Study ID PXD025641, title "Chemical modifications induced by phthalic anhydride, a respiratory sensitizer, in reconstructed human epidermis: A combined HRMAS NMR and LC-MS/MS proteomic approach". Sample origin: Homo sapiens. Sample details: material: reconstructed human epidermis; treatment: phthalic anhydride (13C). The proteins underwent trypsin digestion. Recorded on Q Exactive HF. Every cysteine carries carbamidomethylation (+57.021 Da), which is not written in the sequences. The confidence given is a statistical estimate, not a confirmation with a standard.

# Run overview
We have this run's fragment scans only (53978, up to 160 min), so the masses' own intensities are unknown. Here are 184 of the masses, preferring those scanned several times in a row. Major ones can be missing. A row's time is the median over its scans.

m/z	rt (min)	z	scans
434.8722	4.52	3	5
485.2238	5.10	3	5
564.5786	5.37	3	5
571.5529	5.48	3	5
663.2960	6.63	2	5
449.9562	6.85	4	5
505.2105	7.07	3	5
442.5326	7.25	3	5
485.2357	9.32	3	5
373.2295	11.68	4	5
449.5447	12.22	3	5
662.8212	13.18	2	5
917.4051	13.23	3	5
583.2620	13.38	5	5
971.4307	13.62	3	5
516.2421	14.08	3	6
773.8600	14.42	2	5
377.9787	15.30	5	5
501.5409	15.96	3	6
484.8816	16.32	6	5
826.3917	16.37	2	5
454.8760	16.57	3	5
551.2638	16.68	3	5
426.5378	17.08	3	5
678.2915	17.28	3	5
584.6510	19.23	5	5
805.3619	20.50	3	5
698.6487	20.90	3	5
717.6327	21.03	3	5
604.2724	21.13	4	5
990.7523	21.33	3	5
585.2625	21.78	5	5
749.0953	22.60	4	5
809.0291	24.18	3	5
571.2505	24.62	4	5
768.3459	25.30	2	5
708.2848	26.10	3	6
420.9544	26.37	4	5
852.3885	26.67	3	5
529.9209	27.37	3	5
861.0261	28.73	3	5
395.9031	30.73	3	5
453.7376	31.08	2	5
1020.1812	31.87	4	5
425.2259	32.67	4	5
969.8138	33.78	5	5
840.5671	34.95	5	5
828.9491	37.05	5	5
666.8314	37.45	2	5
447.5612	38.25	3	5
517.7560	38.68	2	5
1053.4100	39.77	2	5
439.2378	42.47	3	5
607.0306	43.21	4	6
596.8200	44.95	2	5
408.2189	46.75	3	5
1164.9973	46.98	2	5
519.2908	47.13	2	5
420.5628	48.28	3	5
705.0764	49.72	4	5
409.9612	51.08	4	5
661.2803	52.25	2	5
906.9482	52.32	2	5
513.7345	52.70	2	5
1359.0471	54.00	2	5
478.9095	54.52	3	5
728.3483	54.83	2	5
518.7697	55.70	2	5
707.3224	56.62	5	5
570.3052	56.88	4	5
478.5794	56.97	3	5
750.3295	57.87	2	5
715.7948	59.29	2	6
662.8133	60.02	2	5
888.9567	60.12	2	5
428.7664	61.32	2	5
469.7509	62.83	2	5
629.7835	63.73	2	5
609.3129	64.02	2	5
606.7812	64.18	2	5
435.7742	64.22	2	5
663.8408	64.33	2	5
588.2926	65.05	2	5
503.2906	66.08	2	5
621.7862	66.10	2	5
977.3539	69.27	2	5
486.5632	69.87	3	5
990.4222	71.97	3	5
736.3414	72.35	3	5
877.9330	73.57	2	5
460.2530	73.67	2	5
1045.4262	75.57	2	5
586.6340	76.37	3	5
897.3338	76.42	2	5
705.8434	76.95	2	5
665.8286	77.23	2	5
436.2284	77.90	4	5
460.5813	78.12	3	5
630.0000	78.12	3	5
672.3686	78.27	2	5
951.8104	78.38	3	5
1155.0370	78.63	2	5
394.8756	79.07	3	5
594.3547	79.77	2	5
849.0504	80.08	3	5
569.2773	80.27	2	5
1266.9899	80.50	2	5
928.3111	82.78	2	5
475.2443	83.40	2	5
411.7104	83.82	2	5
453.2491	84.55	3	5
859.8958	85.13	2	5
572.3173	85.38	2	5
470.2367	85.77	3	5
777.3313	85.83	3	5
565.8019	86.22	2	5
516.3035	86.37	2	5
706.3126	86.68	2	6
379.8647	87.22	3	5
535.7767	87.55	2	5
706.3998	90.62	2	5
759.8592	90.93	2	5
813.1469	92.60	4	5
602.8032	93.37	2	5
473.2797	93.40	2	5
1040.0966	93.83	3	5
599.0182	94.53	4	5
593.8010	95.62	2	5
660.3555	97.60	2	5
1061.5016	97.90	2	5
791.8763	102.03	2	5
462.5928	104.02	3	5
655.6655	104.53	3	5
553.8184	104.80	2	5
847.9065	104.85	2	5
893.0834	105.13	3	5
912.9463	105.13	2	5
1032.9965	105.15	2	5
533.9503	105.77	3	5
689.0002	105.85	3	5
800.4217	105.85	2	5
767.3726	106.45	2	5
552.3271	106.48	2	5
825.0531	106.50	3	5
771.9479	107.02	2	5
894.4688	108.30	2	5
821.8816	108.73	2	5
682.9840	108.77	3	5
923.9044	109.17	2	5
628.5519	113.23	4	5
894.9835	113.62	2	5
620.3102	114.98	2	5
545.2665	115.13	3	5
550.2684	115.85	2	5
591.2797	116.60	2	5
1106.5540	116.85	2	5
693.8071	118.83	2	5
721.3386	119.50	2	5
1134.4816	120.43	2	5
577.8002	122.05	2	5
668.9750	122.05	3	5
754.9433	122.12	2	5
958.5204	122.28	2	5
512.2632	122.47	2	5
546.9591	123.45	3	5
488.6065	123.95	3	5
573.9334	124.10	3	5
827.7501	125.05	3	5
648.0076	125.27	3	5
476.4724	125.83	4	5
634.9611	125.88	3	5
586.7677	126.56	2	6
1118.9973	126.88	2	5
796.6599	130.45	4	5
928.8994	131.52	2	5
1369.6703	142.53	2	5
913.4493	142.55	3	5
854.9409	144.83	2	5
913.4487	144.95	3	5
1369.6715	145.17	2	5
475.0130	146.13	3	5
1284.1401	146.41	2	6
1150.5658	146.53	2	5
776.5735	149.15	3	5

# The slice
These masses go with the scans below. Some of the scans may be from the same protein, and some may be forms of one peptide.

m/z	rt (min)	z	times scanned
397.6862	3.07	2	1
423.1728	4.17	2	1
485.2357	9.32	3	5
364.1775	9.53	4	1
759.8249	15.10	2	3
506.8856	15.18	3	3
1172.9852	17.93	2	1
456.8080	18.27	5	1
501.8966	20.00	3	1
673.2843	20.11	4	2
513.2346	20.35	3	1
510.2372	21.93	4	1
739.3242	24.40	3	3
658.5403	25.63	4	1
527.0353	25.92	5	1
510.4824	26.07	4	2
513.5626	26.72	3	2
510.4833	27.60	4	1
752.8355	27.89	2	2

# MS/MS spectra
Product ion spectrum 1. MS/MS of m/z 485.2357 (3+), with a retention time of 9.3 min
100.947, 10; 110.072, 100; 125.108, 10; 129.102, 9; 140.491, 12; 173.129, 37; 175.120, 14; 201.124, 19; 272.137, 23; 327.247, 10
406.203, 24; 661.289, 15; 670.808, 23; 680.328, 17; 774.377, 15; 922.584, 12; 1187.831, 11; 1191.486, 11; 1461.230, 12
Putative peptide: LSGSASRN[Deamidated]HHGSSR
Certainty: 75%
Source protein: Filaggrin (FLG, P20930), if the peptide is right
Peaks accounted for: y1 175.120; y4 406.203; y5²⁺ 272.137; y6 680.328; y13²⁺ 670.808; b2 201.124; b8 774.377; a2 173.129; H immonium 110.072

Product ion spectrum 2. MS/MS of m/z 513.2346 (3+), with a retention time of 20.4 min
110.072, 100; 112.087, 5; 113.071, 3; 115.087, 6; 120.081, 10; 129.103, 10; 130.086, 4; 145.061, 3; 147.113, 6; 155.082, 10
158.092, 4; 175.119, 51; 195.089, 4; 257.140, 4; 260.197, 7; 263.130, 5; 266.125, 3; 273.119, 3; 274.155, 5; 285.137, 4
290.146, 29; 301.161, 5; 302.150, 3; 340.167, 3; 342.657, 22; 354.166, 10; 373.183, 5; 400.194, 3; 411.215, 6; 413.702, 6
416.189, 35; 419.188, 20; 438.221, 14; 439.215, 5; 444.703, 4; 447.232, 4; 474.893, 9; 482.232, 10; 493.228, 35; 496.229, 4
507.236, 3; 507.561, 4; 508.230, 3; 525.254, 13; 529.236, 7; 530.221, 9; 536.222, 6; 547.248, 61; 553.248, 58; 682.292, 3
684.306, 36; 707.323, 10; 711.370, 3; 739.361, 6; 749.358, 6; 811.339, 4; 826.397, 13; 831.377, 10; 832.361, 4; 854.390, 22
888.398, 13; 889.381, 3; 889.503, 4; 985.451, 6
Putative peptide: DGSRHPGFHQEDR
Certainty: 99%
Source protein: Filaggrin (FLG, P20930)
Peaks accounted for: y1 175.119; y2 290.146; y3 419.188; y4 547.248; y5 684.306; y5²⁺ 342.657; y6 831.377; y7 888.398; y7²⁺ 444.703; y8 985.451; y8²⁺ 493.228; y12³⁺ 474.893; b4 416.189; b5 553.248; b7 707.323; b7²⁺ 354.166; b8 854.390; b9²⁺ 496.229; b12²⁺ 682.292; y1-NH3 158.092; y2-NH3 273.119; y4-H2O 529.236; y4-NH3 530.221; b5-NH3 536.222; a2 145.061; a5 525.254; a8 826.397; parent-H2O³⁺ 507.236; parent-NH3³⁺ 507.561; int(PG) 155.082; int(FH-CO) 257.140; int(HQ) 266.125; int(FH) 285.137; int(GSR) 301.161; int(PGF) 302.150; int(GSRH) 438.221; H immonium 110.072; R-NH3 immonium 112.087; F immonium 120.081

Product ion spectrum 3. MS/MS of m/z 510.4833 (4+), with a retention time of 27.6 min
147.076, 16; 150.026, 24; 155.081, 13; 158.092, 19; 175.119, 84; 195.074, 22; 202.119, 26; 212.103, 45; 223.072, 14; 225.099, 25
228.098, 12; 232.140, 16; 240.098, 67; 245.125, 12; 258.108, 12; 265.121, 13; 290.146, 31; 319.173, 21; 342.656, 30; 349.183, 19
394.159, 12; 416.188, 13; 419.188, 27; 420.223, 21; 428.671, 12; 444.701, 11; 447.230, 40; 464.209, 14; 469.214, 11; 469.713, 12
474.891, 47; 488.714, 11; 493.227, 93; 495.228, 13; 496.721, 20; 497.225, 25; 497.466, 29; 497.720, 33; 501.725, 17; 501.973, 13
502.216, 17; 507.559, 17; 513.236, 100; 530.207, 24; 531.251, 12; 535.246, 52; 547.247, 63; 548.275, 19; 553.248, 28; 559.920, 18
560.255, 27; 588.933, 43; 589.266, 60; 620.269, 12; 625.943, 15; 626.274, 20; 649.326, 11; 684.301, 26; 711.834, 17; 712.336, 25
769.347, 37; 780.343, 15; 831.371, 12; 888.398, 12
Compared with scan 2, the neutral mass is about 501.22 Da heavier. Shared peaks include scan 2's y4, y5, y5²⁺, y6, y7, y7²⁺, y8²⁺ and y12³⁺.
Putative peptide: EQSR[Deamidated]DGSRHPGFHQEDR
Certainty: 85%
Source protein: Filaggrin (FLG, P20930)
Peaks accounted for: y1 175.119; y2 290.146; y3 419.188; y4 547.247; y5 684.301; y5²⁺ 342.656; y6 831.371; y6²⁺ 416.188; y7 888.398; y7²⁺ 444.701; y8²⁺ 493.227; y12²⁺ 711.834; y12³⁺ 474.891; y13²⁺ 769.347; y13³⁺ 513.236; b2 258.108; y1-NH3 158.092; y4-H2O²⁺ 265.121; y9-NH3²⁺ 553.248; b2-H2O 240.098; int(PG) 155.081; int(SR[Deamidated]) 245.125; y12²⁺ M+1 712.336

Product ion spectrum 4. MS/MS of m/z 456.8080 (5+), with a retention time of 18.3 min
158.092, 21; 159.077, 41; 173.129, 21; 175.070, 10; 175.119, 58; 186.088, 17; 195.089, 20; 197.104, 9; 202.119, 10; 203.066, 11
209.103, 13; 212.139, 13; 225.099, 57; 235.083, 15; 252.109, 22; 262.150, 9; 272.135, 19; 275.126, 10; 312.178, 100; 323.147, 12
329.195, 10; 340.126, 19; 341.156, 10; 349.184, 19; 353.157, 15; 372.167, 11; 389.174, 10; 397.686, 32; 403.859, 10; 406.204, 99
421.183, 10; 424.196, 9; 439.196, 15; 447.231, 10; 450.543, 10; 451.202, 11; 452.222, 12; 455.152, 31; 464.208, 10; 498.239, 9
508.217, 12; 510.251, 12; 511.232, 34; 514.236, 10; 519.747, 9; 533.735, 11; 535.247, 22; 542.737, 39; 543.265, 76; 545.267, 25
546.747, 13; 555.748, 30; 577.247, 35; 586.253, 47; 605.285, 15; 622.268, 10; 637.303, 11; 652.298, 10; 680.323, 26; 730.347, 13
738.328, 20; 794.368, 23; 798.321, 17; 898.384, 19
Putative peptide: HSDDSERLSGSASRN[Deamidated]HHGSSR
Certainty: 80%
Also possible: HSDDSERLSGSASRNHHGSSR via the M+1 peak - 5%
Source protein: Filaggrin (FLG, P20930)
Peaks accounted for, assuming the first: y1 175.119; y2 262.150; y3 349.184; y4 406.204; y5 543.265; y5²⁺ 272.135; y6 680.323; y9²⁺ 519.747; b2 225.099; b3 340.126; b4 455.152; b10²⁺ 542.737; b11²⁺ 586.253; y1-NH3 158.092; y9-NH3²⁺ 511.232; y10-NH3²⁺ 546.747; b10-H2O²⁺ 533.735; b11-H2O²⁺ 577.247; a2 197.104; int(SA) 159.077; int(SS) 175.070; int(HG) 195.089; int(SD) 203.066; int(HH) 275.126

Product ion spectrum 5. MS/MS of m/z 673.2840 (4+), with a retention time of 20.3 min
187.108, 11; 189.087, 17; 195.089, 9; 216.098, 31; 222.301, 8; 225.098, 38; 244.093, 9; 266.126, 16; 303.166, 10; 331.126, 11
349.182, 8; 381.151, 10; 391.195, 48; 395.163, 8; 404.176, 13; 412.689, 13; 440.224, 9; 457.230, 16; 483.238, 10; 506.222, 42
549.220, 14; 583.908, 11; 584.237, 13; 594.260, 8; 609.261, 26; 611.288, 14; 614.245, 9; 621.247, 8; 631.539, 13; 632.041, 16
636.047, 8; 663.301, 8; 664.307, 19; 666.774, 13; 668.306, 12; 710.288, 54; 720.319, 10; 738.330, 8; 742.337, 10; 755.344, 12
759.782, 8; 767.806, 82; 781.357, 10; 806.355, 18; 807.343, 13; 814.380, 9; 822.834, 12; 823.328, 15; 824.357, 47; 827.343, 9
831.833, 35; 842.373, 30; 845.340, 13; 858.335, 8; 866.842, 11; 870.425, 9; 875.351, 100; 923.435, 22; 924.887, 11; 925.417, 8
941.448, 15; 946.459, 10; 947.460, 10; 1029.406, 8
Putative peptide: TSR[Deamidated]HQGSSVSQDSDSERHSDDSER
Certainty: 90%
Source protein: Filaggrin (FLG, P20930)
Peaks accounted for: y3 391.195; y4 506.222; y5 621.247; y7 845.340; y10²⁺ 609.261; y11²⁺ 666.774; y12²⁺ 710.288; y13²⁺ 767.806; y14²⁺ 831.833; y15²⁺ 875.351; y15³⁺ 583.908; y16²⁺ 924.887; b2 189.087; b4 483.238; b5 611.288; b6 668.306; b7 755.344; b8 842.373; b9 941.448; y14-H2O²⁺ 822.834; y14-NH3²⁺ 823.328; y15-NH3²⁺ 866.842; b5-NH3 594.260; b8-H2O 824.357; b8-H2O²⁺ 412.689; b9-H2O 923.435; a8 814.380; int(SV) 187.108; int(SQ) 216.098; int(HS) 225.098; int(QD) 244.093; int(HQ) 266.126; int(SQD) 331.126; y15³⁺ M+1 584.237

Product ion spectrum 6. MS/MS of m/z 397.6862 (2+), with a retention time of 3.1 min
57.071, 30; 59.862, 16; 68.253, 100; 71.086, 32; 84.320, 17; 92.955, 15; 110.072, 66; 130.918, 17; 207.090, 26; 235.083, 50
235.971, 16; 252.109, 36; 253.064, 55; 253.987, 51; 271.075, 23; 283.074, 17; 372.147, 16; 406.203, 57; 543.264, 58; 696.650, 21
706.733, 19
Putative peptide: NHHGSSR
Certainty: 90%
Source protein: Filaggrin (FLG, P20930)
Peaks accounted for: y4 406.203; y5 543.264; b2 252.109; b2-NH3 235.083; b3-NH3 372.147; H immonium 110.072

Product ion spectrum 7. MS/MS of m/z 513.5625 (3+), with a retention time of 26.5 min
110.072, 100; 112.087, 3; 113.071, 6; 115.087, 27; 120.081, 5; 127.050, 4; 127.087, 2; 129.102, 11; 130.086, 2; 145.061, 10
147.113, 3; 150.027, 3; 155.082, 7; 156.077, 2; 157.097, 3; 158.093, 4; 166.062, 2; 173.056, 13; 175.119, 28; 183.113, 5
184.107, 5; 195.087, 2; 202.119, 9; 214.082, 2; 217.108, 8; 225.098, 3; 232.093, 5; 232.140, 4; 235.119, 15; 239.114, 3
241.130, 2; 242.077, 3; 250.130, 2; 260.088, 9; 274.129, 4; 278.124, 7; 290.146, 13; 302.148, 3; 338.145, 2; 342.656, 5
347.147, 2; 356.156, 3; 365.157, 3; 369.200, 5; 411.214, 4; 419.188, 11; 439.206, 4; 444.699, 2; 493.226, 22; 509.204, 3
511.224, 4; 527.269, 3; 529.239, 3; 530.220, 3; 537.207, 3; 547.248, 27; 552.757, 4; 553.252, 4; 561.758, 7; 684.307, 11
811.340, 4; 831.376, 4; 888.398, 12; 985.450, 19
Compared with scan 2, this peptide measures about 0.98 Da heavier. Recurring here: that scan's y4, y5, y5²⁺, y6, y7, y7²⁺, y8 and y8²⁺.
Putative peptide: DGSR[Deamidated]HPGFHQEDR
Certainty: 90%
Source protein: Filaggrin (FLG, P20930)
Peaks accounted for: y1 175.119; y2 290.146; y3 419.188; y4 547.248; y4²⁺ 274.129; y5 684.307; y5²⁺ 342.656; y6 831.376; y7 888.398; y7²⁺ 444.699; y8 985.450; y8²⁺ 493.226; y9²⁺ 561.758; b2 173.056; b3 260.088; y1-NH3 158.093; y4-H2O 529.239; y4-NH3 530.220; y9-H2O²⁺ 552.757; b3-H2O 242.077; b5-NH3 537.207; a2 145.061; a3 232.093; int(PG-CO) 127.087; int(PG) 155.082; int(HP) 235.119; int(GSR[Deamidated]) 302.148; int(GSR[Deamidated]H) 439.206; H immonium 110.072; R-NH3 immonium 112.087; F immonium 120.081

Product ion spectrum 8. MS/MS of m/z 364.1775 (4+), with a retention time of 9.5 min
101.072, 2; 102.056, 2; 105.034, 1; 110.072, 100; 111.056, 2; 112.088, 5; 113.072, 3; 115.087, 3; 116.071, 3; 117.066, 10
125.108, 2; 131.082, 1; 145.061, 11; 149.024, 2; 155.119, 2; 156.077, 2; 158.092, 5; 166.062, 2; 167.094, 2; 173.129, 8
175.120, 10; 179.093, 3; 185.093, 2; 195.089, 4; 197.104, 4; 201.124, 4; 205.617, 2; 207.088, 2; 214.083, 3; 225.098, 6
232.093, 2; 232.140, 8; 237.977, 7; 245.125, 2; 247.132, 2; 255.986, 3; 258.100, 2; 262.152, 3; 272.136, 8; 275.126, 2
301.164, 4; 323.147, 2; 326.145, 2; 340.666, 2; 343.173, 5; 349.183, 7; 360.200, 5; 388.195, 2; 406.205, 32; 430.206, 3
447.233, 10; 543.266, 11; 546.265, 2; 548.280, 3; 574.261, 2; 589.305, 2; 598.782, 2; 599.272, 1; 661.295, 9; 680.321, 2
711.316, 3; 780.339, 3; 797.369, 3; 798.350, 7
Putative peptide: LSGSASRN[Deamidated]HHGSSR
Certainty: 60%
Also possible: LSGSASR[Deamidated]NHHGSSR - 35%
Source protein: Filaggrin (FLG, P20930)
Peaks accounted for, assuming the first: y1 175.120; y2 262.152; y3 349.183; y4 406.205; y5 543.266; y5²⁺ 272.136; y6 680.321; y6²⁺ 340.666; y11²⁺ 598.782; b2 201.124; y1-NH3 158.092; y2-NH3 245.125; y4-H2O 388.195; y10-H2O²⁺ 546.265; a2 173.129; int(SG-CO) 117.066; int(SG) 145.061; int(HG-CO) 167.094; int(HG) 195.089; int(SGS-H2O) 214.083; int(SGS) 232.093; int(HH-CO) 247.132; int(HH) 275.126; int(ASRN[Deamidated]) 430.206; H immonium 110.072; R-NH3 immonium 112.088

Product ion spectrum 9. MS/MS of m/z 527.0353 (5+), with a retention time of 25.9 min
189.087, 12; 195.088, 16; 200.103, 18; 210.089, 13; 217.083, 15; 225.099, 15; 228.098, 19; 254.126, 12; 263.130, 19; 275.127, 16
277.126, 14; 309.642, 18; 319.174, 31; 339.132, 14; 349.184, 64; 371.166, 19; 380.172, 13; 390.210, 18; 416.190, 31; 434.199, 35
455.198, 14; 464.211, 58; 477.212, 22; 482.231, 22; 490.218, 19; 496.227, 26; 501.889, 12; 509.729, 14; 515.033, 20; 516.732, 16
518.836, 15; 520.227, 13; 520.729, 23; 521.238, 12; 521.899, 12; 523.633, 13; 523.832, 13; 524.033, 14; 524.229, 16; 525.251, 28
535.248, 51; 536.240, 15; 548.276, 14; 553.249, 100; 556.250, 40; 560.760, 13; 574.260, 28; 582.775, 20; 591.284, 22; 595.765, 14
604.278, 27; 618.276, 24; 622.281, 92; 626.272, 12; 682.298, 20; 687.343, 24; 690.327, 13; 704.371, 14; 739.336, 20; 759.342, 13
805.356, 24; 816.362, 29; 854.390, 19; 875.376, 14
Putative peptide: DGSRHPGFHQEDRASHGHSADSSR via the M+1 peak
Certainty: 70%
Also possible: DGSRHPGFHQ[Deamidated]EDRASHGHSADSSR - 25%
Source protein: Filaggrin (FLG, P20930)
Peaks accounted for, assuming the first: y3 349.184; y4 464.211; y5 535.248; y6 622.281; y7 759.342; y7²⁺ 380.172; y8 816.362; y9²⁺ 477.212; y10²⁺ 520.729; y11²⁺ 556.250; y11³⁺ 371.166; b4 416.190; b5 553.249; b5²⁺ 277.126; b8 854.390; b9²⁺ 496.227; b12²⁺ 682.298; b12³⁺ 455.198; a5 525.251; int(HG) 195.088; int(SH) 225.099

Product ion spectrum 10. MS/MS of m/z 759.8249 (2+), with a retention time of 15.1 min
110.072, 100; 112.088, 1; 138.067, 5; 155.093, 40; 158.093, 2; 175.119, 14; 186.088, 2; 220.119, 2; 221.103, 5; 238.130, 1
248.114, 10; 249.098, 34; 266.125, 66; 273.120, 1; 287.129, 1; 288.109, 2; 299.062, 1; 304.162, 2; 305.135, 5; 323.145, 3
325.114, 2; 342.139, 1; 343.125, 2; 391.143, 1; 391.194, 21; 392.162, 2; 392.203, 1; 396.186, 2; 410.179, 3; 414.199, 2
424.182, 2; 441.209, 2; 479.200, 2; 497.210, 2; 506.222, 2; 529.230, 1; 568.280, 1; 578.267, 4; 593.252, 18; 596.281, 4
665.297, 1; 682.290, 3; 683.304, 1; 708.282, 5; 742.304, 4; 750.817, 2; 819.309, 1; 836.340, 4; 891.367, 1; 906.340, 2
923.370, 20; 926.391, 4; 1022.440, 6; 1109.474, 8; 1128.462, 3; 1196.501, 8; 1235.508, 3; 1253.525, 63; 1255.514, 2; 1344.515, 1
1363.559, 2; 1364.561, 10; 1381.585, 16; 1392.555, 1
Putative peptide: HQGSSVSQDSDSER
Certainty: 99%
Source protein: Filaggrin (FLG, P20930)
Peaks accounted for: y1 175.119; y2 304.162; y3 391.194; y4 506.222; y5 593.252; y6 708.282; y7 836.340; y8 923.370; y9 1022.440; y10 1109.474; y11 1196.501; y12 1253.525; y13 1381.585; b2 266.125; b3 323.145; b4 410.179; b5 497.210; b6 596.281; b7 683.304; b9 926.391; b11 1128.462; y1-NH3 158.093; y7-NH3 819.309; y8-NH3 906.340; y12-H2O 1235.508; y13-NH3 1364.561; y13-H2O²⁺ 682.290; b2-H2O 248.114; b2-NH3 249.098; b3-H2O 305.135; b5-H2O 479.200; b6-H2O 578.267; b7-H2O 665.297; a2 238.130; a6 568.280; parent-H2O²⁺ 750.817; int(QG) 186.088; int(QGS) 273.120; H immonium 110.072; R-NH3 immonium 112.088

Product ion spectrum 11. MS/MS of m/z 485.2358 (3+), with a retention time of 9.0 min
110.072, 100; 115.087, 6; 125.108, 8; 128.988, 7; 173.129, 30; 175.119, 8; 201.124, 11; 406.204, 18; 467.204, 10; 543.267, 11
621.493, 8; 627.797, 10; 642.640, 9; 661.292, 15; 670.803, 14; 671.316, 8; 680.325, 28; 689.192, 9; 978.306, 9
Putative peptide: LSGSASRN[Deamidated]HHGSSR
Certainty: 75%
Source protein: Filaggrin (FLG, P20930), if the peptide is right
Peaks accounted for: y1 175.119; y4 406.204; y5 543.267; y6 680.325; y13²⁺ 670.803; b2 201.124; a2 173.129; H immonium 110.072

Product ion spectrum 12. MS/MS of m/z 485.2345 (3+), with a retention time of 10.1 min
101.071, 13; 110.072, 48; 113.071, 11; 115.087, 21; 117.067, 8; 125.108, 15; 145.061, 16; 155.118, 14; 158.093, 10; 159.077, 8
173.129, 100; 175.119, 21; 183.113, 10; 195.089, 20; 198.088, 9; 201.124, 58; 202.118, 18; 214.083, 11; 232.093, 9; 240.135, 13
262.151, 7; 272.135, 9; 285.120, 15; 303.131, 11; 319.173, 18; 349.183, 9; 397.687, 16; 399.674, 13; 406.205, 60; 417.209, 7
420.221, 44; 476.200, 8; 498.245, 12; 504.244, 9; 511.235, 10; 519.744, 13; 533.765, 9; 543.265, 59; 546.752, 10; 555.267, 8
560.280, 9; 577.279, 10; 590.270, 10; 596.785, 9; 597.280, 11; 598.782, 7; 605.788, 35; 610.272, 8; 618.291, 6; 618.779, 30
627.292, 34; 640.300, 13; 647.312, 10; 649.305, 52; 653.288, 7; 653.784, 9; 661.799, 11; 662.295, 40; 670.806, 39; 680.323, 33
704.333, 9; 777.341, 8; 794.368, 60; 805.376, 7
Putative peptide: LSGSASR[Deamidated]NHHGSSR
Certainty: 90%
Source protein: Filaggrin (FLG, P20930)
Peaks accounted for: y1 175.119; y2 262.151; y3 349.183; y4 406.205; y5 543.265; y5²⁺ 272.135; y6 680.323; y7 794.368; y7²⁺ 397.687; y9²⁺ 519.744; y10²⁺ 555.267; y11²⁺ 598.782; y12²⁺ 627.292; y13²⁺ 670.806; b2 201.124; b13²⁺ 640.300; y1-NH3 158.093; y7-NH3 777.341; y9-NH3²⁺ 511.235; y10-NH3²⁺ 546.752; y11-NH3²⁺ 590.270; y12-H2O²⁺ 618.291; y12-NH3²⁺ 618.779; y13-H2O²⁺ 661.799; y13-NH3²⁺ 662.295; b2-H2O 183.113; b3-H2O 240.135; a2 173.129; int(SG-CO) 117.067; int(SG) 145.061; int(SA) 159.077; int(HG) 195.089; int(SGS-H2O) 214.083; int(SGS) 232.093; int(SGSA) 303.131; H immonium 110.072

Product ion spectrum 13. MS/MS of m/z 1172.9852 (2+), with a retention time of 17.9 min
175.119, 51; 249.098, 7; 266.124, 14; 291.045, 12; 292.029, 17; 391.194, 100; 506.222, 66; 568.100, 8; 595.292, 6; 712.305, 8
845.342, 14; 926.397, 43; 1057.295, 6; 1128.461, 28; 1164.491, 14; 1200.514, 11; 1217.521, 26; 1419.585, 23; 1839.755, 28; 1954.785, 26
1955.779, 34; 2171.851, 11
Against scan 10, the neutral mass is about 826.32 Da heavier. Recurring here: that scan's b2, b9, b11, y1, y3 and y4. Moved by the same mass: that scan's y5 to 1419.585 (y12 here).
Putative peptide: HQGSSVSQDSDSERHSDDSER
Certainty: 90%
Source protein: Filaggrin (FLG, P20930)
Peaks accounted for: y1 175.119; y3 391.194; y4 506.222; y7 845.342; y10 1217.521; y12 1419.585; b2 266.124; b9 926.397; b11 1128.461; b17 1839.755; b18 1954.785; b2-NH3 249.098; parent-NH3²⁺ 1164.491; b18 M+1 1955.779

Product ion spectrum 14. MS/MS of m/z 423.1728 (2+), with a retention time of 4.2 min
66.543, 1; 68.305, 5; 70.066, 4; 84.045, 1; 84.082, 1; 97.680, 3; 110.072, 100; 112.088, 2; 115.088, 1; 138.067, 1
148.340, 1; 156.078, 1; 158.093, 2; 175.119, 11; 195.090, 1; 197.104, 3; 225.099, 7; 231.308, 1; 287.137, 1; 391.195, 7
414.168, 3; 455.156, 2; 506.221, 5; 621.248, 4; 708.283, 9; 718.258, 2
Against scan 13, the neutral mass is about 1499.62 Da lighter. Shared peaks include scan 13's y1, y3 and y4. Moved by the same mass: scan 13's b18 to 455.156 (b4 here).
Putative peptide: HSDDSER
Certainty: 99%
Source protein: Filaggrin (FLG, P20930)
Peaks accounted for: y1 175.119; y3 391.195; y4 506.221; y5 621.248; y6 708.283; b2 225.099; b4 455.156; y1-NH3 158.093; y2-NH3 287.137; a2 197.104; parent-H2O²⁺ 414.168; E-H2O immonium 84.045; H immonium 110.072; R-NH3 immonium 112.088

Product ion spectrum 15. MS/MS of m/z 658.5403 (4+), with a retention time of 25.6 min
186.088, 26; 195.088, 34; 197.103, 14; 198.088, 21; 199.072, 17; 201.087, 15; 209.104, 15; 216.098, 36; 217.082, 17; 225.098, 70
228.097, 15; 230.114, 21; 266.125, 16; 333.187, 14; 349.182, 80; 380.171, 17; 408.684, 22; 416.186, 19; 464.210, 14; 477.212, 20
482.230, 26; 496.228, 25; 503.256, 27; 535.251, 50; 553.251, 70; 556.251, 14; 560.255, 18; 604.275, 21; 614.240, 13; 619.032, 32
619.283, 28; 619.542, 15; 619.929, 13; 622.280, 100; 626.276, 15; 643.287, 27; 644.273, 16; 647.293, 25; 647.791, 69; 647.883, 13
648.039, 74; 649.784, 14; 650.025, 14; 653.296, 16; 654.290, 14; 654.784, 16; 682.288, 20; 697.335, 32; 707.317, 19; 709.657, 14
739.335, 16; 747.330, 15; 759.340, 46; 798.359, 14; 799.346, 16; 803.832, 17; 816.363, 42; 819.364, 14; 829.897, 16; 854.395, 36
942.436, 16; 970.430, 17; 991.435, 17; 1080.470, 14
Putative peptide: DGSRHPGFHQEDRASHGHSADSSR via the M+1 peak
Certainty: 70%
Also possible: DGSRHPGFHQ[Deamidated]EDRASHGHSADSSR - 20%
Source protein: Filaggrin (FLG, P20930)
Peaks accounted for, assuming the first: y3 349.182; y4 464.210; y5 535.251; y6 622.280; y7 759.340; y7²⁺ 380.171; y8 816.363; y8²⁺ 408.684; y9²⁺ 477.212; y11²⁺ 556.251; b4 416.186; b5 553.251; b7 707.317; b8 854.395; b9 991.435; b9²⁺ 496.228; b10²⁺ 560.255; b12²⁺ 682.288; b23³⁺ 819.364; y6-H2O 604.275; y8-H2O 798.359; y8-NH3 799.346; y14-H2O²⁺ 747.330; int(HG) 195.088; int(SH-CO) 197.103; int(SH) 225.098; int(HQ) 266.125

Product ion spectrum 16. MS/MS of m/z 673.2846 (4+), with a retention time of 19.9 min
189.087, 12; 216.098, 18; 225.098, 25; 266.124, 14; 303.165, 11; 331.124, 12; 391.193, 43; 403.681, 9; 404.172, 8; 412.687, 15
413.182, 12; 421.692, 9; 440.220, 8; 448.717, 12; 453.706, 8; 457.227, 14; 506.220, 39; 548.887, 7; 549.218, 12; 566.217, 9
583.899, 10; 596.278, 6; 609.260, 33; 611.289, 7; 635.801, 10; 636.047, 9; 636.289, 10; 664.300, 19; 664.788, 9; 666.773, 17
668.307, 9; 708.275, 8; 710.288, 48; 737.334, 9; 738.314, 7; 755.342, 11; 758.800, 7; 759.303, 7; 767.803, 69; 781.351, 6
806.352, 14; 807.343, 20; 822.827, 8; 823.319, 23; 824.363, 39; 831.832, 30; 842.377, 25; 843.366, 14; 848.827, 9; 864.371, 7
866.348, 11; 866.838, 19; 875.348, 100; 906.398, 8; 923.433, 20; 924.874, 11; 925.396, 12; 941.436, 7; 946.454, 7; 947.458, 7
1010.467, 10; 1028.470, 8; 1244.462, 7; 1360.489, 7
The same precursor as scan 5 and at about the same time. Shared peaks include that scan's y10²⁺, y11²⁺, y12²⁺, y13²⁺, y14²⁺, y15²⁺, y15³⁺ and y16²⁺.
Putative peptide: TSR[Deamidated]HQGSSVSQDSDSERHSDDSER
Certainty: 90%
Source protein: Filaggrin (FLG, P20930)
Peaks accounted for: y3 391.193; y4 506.220; y6 708.275; y10²⁺ 609.260; y11²⁺ 666.773; y12²⁺ 710.288; y13²⁺ 767.803; y14²⁺ 831.832; y15²⁺ 875.348; y15³⁺ 583.899; y16²⁺ 924.874; b2 189.087; b5 611.289; b6 668.307; b7 755.342; b8 842.377; b8²⁺ 421.692; b9 941.436; b10 1028.470; b12²⁺ 636.289; y13-H2O²⁺ 758.800; y14-H2O²⁺ 822.827; y14-NH3²⁺ 823.319; y15-H2O²⁺ 866.348; y15-NH3²⁺ 866.838; b7-H2O 737.334; b7-NH3 738.314; b8-H2O 824.363; b8-H2O²⁺ 412.687; b8-NH3²⁺ 413.182; b9-H2O 923.433; b10-H2O 1010.467; int(SQ) 216.098; int(HS) 225.098; int(HQ) 266.124; int(SQD) 331.124; y13-H2O²⁺ M+1 759.303

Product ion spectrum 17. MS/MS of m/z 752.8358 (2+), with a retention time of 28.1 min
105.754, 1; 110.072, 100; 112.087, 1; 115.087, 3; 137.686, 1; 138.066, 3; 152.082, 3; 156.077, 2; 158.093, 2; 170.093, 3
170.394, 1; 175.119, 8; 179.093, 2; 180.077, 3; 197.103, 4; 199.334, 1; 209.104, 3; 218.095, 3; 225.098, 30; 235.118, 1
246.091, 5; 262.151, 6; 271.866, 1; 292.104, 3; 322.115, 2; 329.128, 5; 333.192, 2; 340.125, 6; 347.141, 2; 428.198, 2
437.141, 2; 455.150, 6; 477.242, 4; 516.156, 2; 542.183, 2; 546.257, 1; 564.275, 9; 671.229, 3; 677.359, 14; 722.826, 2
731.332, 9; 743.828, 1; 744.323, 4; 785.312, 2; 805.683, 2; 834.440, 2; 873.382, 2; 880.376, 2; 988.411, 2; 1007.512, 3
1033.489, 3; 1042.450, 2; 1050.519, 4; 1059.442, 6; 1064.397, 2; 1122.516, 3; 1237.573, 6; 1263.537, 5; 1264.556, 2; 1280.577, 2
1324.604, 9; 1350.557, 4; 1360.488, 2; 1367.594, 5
Compared with scan 14, this peptide measures about 659.33 Da heavier. The peaks in common include that scan's b2, b4 and y1. Shifted by that mass: that scan's y3 to 1050.519 (y10 here), y5 to 1280.577 (y12 here), y6 to 1367.594 (y13 here).
Putative peptide: HSDDSER[Deamidated]LSGSASR
Certainty: 90%
Source protein: Filaggrin (FLG, P20930)
Peaks accounted for: y1 175.119; y2 262.151; y3 333.192; y5 477.242; y6 564.275; y7 677.359; y8 834.440; y10 1050.519; y12 1280.577; y13 1367.594; b2 225.098; b3 340.125; b4 455.150; b5 542.183; b6 671.229; y1-NH3 158.093; y6-H2O 546.257; y10-NH3 1033.489; y12-NH3 1263.537; b3-H2O 322.115; b4-H2O 437.141; a2 197.103; parent-H2O²⁺ 743.828; parent-NH3²⁺ 744.323; H immonium 110.072; R-NH3 immonium 112.087

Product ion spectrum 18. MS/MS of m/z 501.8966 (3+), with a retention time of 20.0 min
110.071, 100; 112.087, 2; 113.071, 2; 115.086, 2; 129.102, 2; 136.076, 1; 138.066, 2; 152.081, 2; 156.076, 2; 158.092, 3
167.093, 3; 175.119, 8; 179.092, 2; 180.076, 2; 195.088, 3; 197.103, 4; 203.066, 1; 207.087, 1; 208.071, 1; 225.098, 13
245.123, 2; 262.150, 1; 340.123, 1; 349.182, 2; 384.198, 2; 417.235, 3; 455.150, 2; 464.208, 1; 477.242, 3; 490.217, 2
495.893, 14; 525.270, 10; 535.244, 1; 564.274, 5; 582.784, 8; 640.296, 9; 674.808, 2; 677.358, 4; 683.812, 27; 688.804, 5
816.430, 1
Compared with scan 17, this peptide measures about 0.99 Da lighter. The peaks in common include that scan's b2, b3, b4, y1, y2, y5, y6 and y7.
Putative peptide: HSDDSERLSGSASR
Certainty: 99%
Source protein: Filaggrin (FLG, P20930)
Peaks accounted for: y1 175.119; y2 262.150; y5 477.242; y6 564.274; y7 677.358; y8²⁺ 417.235; y10²⁺ 525.270; y11²⁺ 582.784; y12²⁺ 640.296; y13²⁺ 683.812; b2 225.098; b3 340.123; b4 455.150; y1-NH3 158.092; y2-NH3 245.123; y8-NH3 816.430; y13-H2O²⁺ 674.808; b2-H2O 207.087; a2 197.103; parent-H2O³⁺ 495.893; int(SD) 203.066; H immonium 110.071; R-NH3 immonium 112.087

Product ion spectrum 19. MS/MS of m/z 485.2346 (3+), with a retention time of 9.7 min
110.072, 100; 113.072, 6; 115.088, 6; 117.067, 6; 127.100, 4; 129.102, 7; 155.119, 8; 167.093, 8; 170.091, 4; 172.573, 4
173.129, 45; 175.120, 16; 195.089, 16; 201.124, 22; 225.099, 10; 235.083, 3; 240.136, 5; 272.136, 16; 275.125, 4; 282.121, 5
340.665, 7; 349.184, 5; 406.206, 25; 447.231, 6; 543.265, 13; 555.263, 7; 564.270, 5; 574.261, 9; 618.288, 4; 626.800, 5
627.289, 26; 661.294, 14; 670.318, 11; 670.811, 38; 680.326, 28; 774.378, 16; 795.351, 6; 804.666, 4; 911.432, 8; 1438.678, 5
The same precursor as scan 12 and at about the same time. A modification may sit on another residue here, which would move the fragments between the two sites. The peaks in common include that scan's y3, y4, y5, y5²⁺, y6, y10²⁺, y12²⁺ and y13²⁺.
Putative peptide: LSGSASRN[Deamidated]HHGSSR
Certainty: 95%
Source protein: Filaggrin (FLG, P20930)
Peaks accounted for: y1 175.120; y3 349.184; y4 406.206; y5 543.265; y5²⁺ 272.136; y6 680.326; y6²⁺ 340.665; y7 795.351; y10²⁺ 555.263; y12²⁺ 627.289; y13²⁺ 670.811; b2 201.124; b8 774.378; b9 911.432; y12-H2O²⁺ 618.288; b3-H2O 240.136; a2 173.129; int(HG-CO) 167.093; int(HG) 195.089; int(HH) 275.125; int(HGS) 282.121; H immonium 110.072

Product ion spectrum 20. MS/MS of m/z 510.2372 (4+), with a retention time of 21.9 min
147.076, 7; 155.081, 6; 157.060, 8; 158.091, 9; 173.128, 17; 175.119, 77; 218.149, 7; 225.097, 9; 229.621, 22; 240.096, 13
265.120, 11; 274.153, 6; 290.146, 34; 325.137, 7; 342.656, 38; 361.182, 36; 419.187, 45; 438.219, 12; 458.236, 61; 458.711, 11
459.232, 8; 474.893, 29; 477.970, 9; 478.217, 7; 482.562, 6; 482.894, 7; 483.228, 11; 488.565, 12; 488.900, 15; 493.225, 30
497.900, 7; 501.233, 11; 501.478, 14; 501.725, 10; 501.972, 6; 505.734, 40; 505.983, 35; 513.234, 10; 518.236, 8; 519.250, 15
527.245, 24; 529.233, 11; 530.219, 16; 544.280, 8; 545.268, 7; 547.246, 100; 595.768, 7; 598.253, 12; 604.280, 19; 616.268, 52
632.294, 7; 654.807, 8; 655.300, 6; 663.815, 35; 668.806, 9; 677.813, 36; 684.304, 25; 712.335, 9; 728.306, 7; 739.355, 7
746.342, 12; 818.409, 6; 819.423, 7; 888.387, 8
Against scan 3, this peptide measures about 0.98 Da lighter. The peaks in common include scan 3's y3, y4, y5, y5²⁺, y7, y8²⁺, y12³⁺ and y13³⁺.
Putative peptide: EQSRDGSRHPGFHQEDR
Certainty: 99%
Source protein: Filaggrin (FLG, P20930)
Peaks accounted for: y1 175.119; y2 290.146; y3 419.187; y4 547.246; y5 684.304; y5²⁺ 342.656; y7 888.387; y8²⁺ 493.225; y12³⁺ 474.893; y13³⁺ 513.234; b5 616.268; b8²⁺ 458.711; b9²⁺ 527.245; b11²⁺ 604.280; b12²⁺ 677.813; b13²⁺ 746.342; b13³⁺ 497.900; y1-NH3 158.091; y4-H2O 529.233; y4-NH3 530.219; y4-H2O²⁺ 265.120; b2-H2O 240.096; b4-H2O 483.228; b5-H2O 598.253; b9-H2O²⁺ 518.236; b11-NH3²⁺ 595.768; b12-H2O²⁺ 668.806; parent-H2O⁴⁺ 505.734; parent-NH3⁴⁺ 505.983; int(PG) 155.081; int(GSRH) 438.219

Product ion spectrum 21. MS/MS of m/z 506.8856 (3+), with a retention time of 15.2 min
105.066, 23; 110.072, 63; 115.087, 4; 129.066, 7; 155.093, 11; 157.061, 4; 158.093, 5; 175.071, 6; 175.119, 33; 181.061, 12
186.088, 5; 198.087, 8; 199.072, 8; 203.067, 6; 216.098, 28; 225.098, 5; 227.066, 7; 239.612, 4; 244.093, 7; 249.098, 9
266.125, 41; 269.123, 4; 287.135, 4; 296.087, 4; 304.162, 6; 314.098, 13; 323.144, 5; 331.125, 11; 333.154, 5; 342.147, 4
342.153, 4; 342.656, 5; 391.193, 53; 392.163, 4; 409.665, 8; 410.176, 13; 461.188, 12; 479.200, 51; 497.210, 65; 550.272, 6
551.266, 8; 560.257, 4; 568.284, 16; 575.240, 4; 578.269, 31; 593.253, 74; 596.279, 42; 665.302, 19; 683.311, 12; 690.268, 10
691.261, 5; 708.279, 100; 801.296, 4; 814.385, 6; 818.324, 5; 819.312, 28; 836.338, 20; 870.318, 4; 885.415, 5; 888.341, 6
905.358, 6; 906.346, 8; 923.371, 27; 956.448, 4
Same neutral mass as scan 10, at another charge and at about the same time. The peaks in common include that scan's b7, y1, y2, y3, y5, y6, y7 and y8.
Putative peptide: HQGSSVSQDSDSER
Certainty: 99%
Source protein: Filaggrin (FLG, P20930)
Peaks accounted for: y1 175.119; y2 304.162; y3 391.193; y5 593.253; y6 708.279; y7 836.338; y8 923.371; b2 266.125; b3 323.144; b4 410.176; b5 497.210; b6 596.279; b7 683.311; y1-NH3 158.093; y2-NH3 287.135; y5-H2O 575.240; y6-H2O 690.268; y7-H2O 818.324; y7-NH3 819.312; y7-H2O²⁺ 409.665; y8-H2O 905.358; y8-NH3 906.346; b2-NH3 249.098; b4-H2O 392.163; b5-H2O 479.200; b6-H2O 578.269; b7-H2O 665.302; b7-H2O²⁺ 333.154; a6 568.284; int(SS-H2O) 157.061; int(SS) 175.071; int(QG) 186.088; int(SQ-H2O) 198.087; int(DS) 203.067; int(SQ) 216.098; int(QD) 244.093; int(SQD) 331.125; H immonium 110.072

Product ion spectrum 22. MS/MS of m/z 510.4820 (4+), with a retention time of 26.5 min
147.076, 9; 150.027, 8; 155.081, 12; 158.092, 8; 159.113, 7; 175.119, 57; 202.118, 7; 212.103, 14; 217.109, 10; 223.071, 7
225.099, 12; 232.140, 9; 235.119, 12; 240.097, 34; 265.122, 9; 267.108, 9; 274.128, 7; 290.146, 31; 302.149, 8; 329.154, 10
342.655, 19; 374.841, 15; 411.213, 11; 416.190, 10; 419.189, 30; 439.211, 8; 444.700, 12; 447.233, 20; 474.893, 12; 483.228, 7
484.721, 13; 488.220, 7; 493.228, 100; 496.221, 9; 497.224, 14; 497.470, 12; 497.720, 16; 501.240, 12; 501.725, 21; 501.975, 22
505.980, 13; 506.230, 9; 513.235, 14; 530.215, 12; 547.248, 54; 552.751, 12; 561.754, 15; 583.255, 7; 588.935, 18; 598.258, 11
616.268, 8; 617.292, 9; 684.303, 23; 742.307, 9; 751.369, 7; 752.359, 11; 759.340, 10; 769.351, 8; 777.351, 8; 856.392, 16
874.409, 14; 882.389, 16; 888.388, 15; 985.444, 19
Same precursor as scan 3. A modification may sit on another residue here, which would move the fragments between the two sites. Recurring here: scan 3's y3, y4, y5, y5²⁺, y6²⁺, y7, y7²⁺ and y8²⁺.
Putative peptide: EQSRDGSR[Deamidated]HPGFHQEDR
Certainty: 80%
Also possible: EQSRDGSRHPGFHQEDR via the M+1 peak - 5%
Source protein: Filaggrin (FLG, P20930)
Peaks accounted for, assuming the first: y1 175.119; y2 290.146; y3 419.189; y4 547.248; y4²⁺ 274.128; y5 684.303; y5²⁺ 342.655; y6²⁺ 416.190; y7 888.388; y7²⁺ 444.700; y8 985.444; y8²⁺ 493.228; y8³⁺ 329.154; y9²⁺ 561.754; y9³⁺ 374.841; b4 501.240; b5 616.268; y1-NH3 158.092; y4-NH3 530.215; y4-H2O²⁺ 265.122; y8-NH3²⁺ 484.721; y9-H2O²⁺ 552.751; y15-H2O²⁺ 882.389; b2-H2O 240.097; b4-H2O 483.228; b5-H2O 598.258; b7-H2O 742.307; parent-H2O⁴⁺ 505.980; parent-NH3⁴⁺ 506.230; int(PG) 155.081; int(HP) 235.119; int(PGF) 302.149; int(HPGF) 439.211

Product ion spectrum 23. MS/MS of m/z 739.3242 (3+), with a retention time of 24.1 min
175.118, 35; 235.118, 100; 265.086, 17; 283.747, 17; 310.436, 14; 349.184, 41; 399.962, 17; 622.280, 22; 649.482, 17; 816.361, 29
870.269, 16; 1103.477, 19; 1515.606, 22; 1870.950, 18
Putative peptide: HPGFHQ[Deamidated]EDRASHGHSADSSR
Certainty: 70%
Also possible: HPGFHQEDRASHGHSADSSR via the M+1 peak - 15%
Source protein: Filaggrin (FLG, P20930)
Peaks accounted for, assuming the first: y1 175.118; y3 349.184; y6 622.280; y8 816.361; b2 235.118

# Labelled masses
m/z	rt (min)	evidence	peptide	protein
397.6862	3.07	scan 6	NHHGSSR	FLG
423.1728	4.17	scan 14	HSDDSER	FLG
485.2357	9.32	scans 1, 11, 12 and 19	LSGSASRN[Deamidated]HHGSSR	FLG
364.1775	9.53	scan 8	LSGSASRN[Deamidated]HHGSSR (site uncertain)	FLG
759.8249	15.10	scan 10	HQGSSVSQDSDSER	FLG
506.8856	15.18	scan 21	HQGSSVSQDSDSER	FLG
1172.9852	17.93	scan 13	HQGSSVSQDSDSERHSDDSER	FLG
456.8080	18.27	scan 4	HSDDSERLSGSASRN[Deamidated]HHGSSR (uncertain)	FLG
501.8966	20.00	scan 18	HSDDSERLSGSASR	FLG
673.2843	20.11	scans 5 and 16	TSR[Deamidated]HQGSSVSQDSDSERHSDDSER	FLG
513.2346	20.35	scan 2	DGSRHPGFHQEDR	FLG
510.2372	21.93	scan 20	EQSRDGSRHPGFHQEDR	FLG
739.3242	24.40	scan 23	HPGFHQ[Deamidated]EDRASHGHSADSSR (uncertain)	FLG
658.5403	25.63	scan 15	DGSRHPGFHQEDRASHGHSADSSR via the M+1 peak (uncertain)	FLG
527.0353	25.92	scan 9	DGSRHPGFHQEDRASHGHSADSSR via the M+1 peak (uncertain)	FLG
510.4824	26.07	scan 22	EQSRDGSR[Deamidated]HPGFHQEDR (uncertain)	FLG
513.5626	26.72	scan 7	DGSR[Deamidated]HPGFHQEDR	FLG
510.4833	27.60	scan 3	EQSR[Deamidated]DGSRHPGFHQEDR	FLG
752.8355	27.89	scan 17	HSDDSER[Deamidated]LSGSASR	FLG

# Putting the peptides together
- Scans 2, 3, 4, 5, 6, 7, 8, 9, 10, 12, 13, 14, 15, 16, 17, 18, 19, 20, 21, 22 and 23: 12 peptides of Filaggrin (FLG, P20930). These scans cover residues 1262-1327 of its 4061 residues. Scans 1 and 11 may belong here too.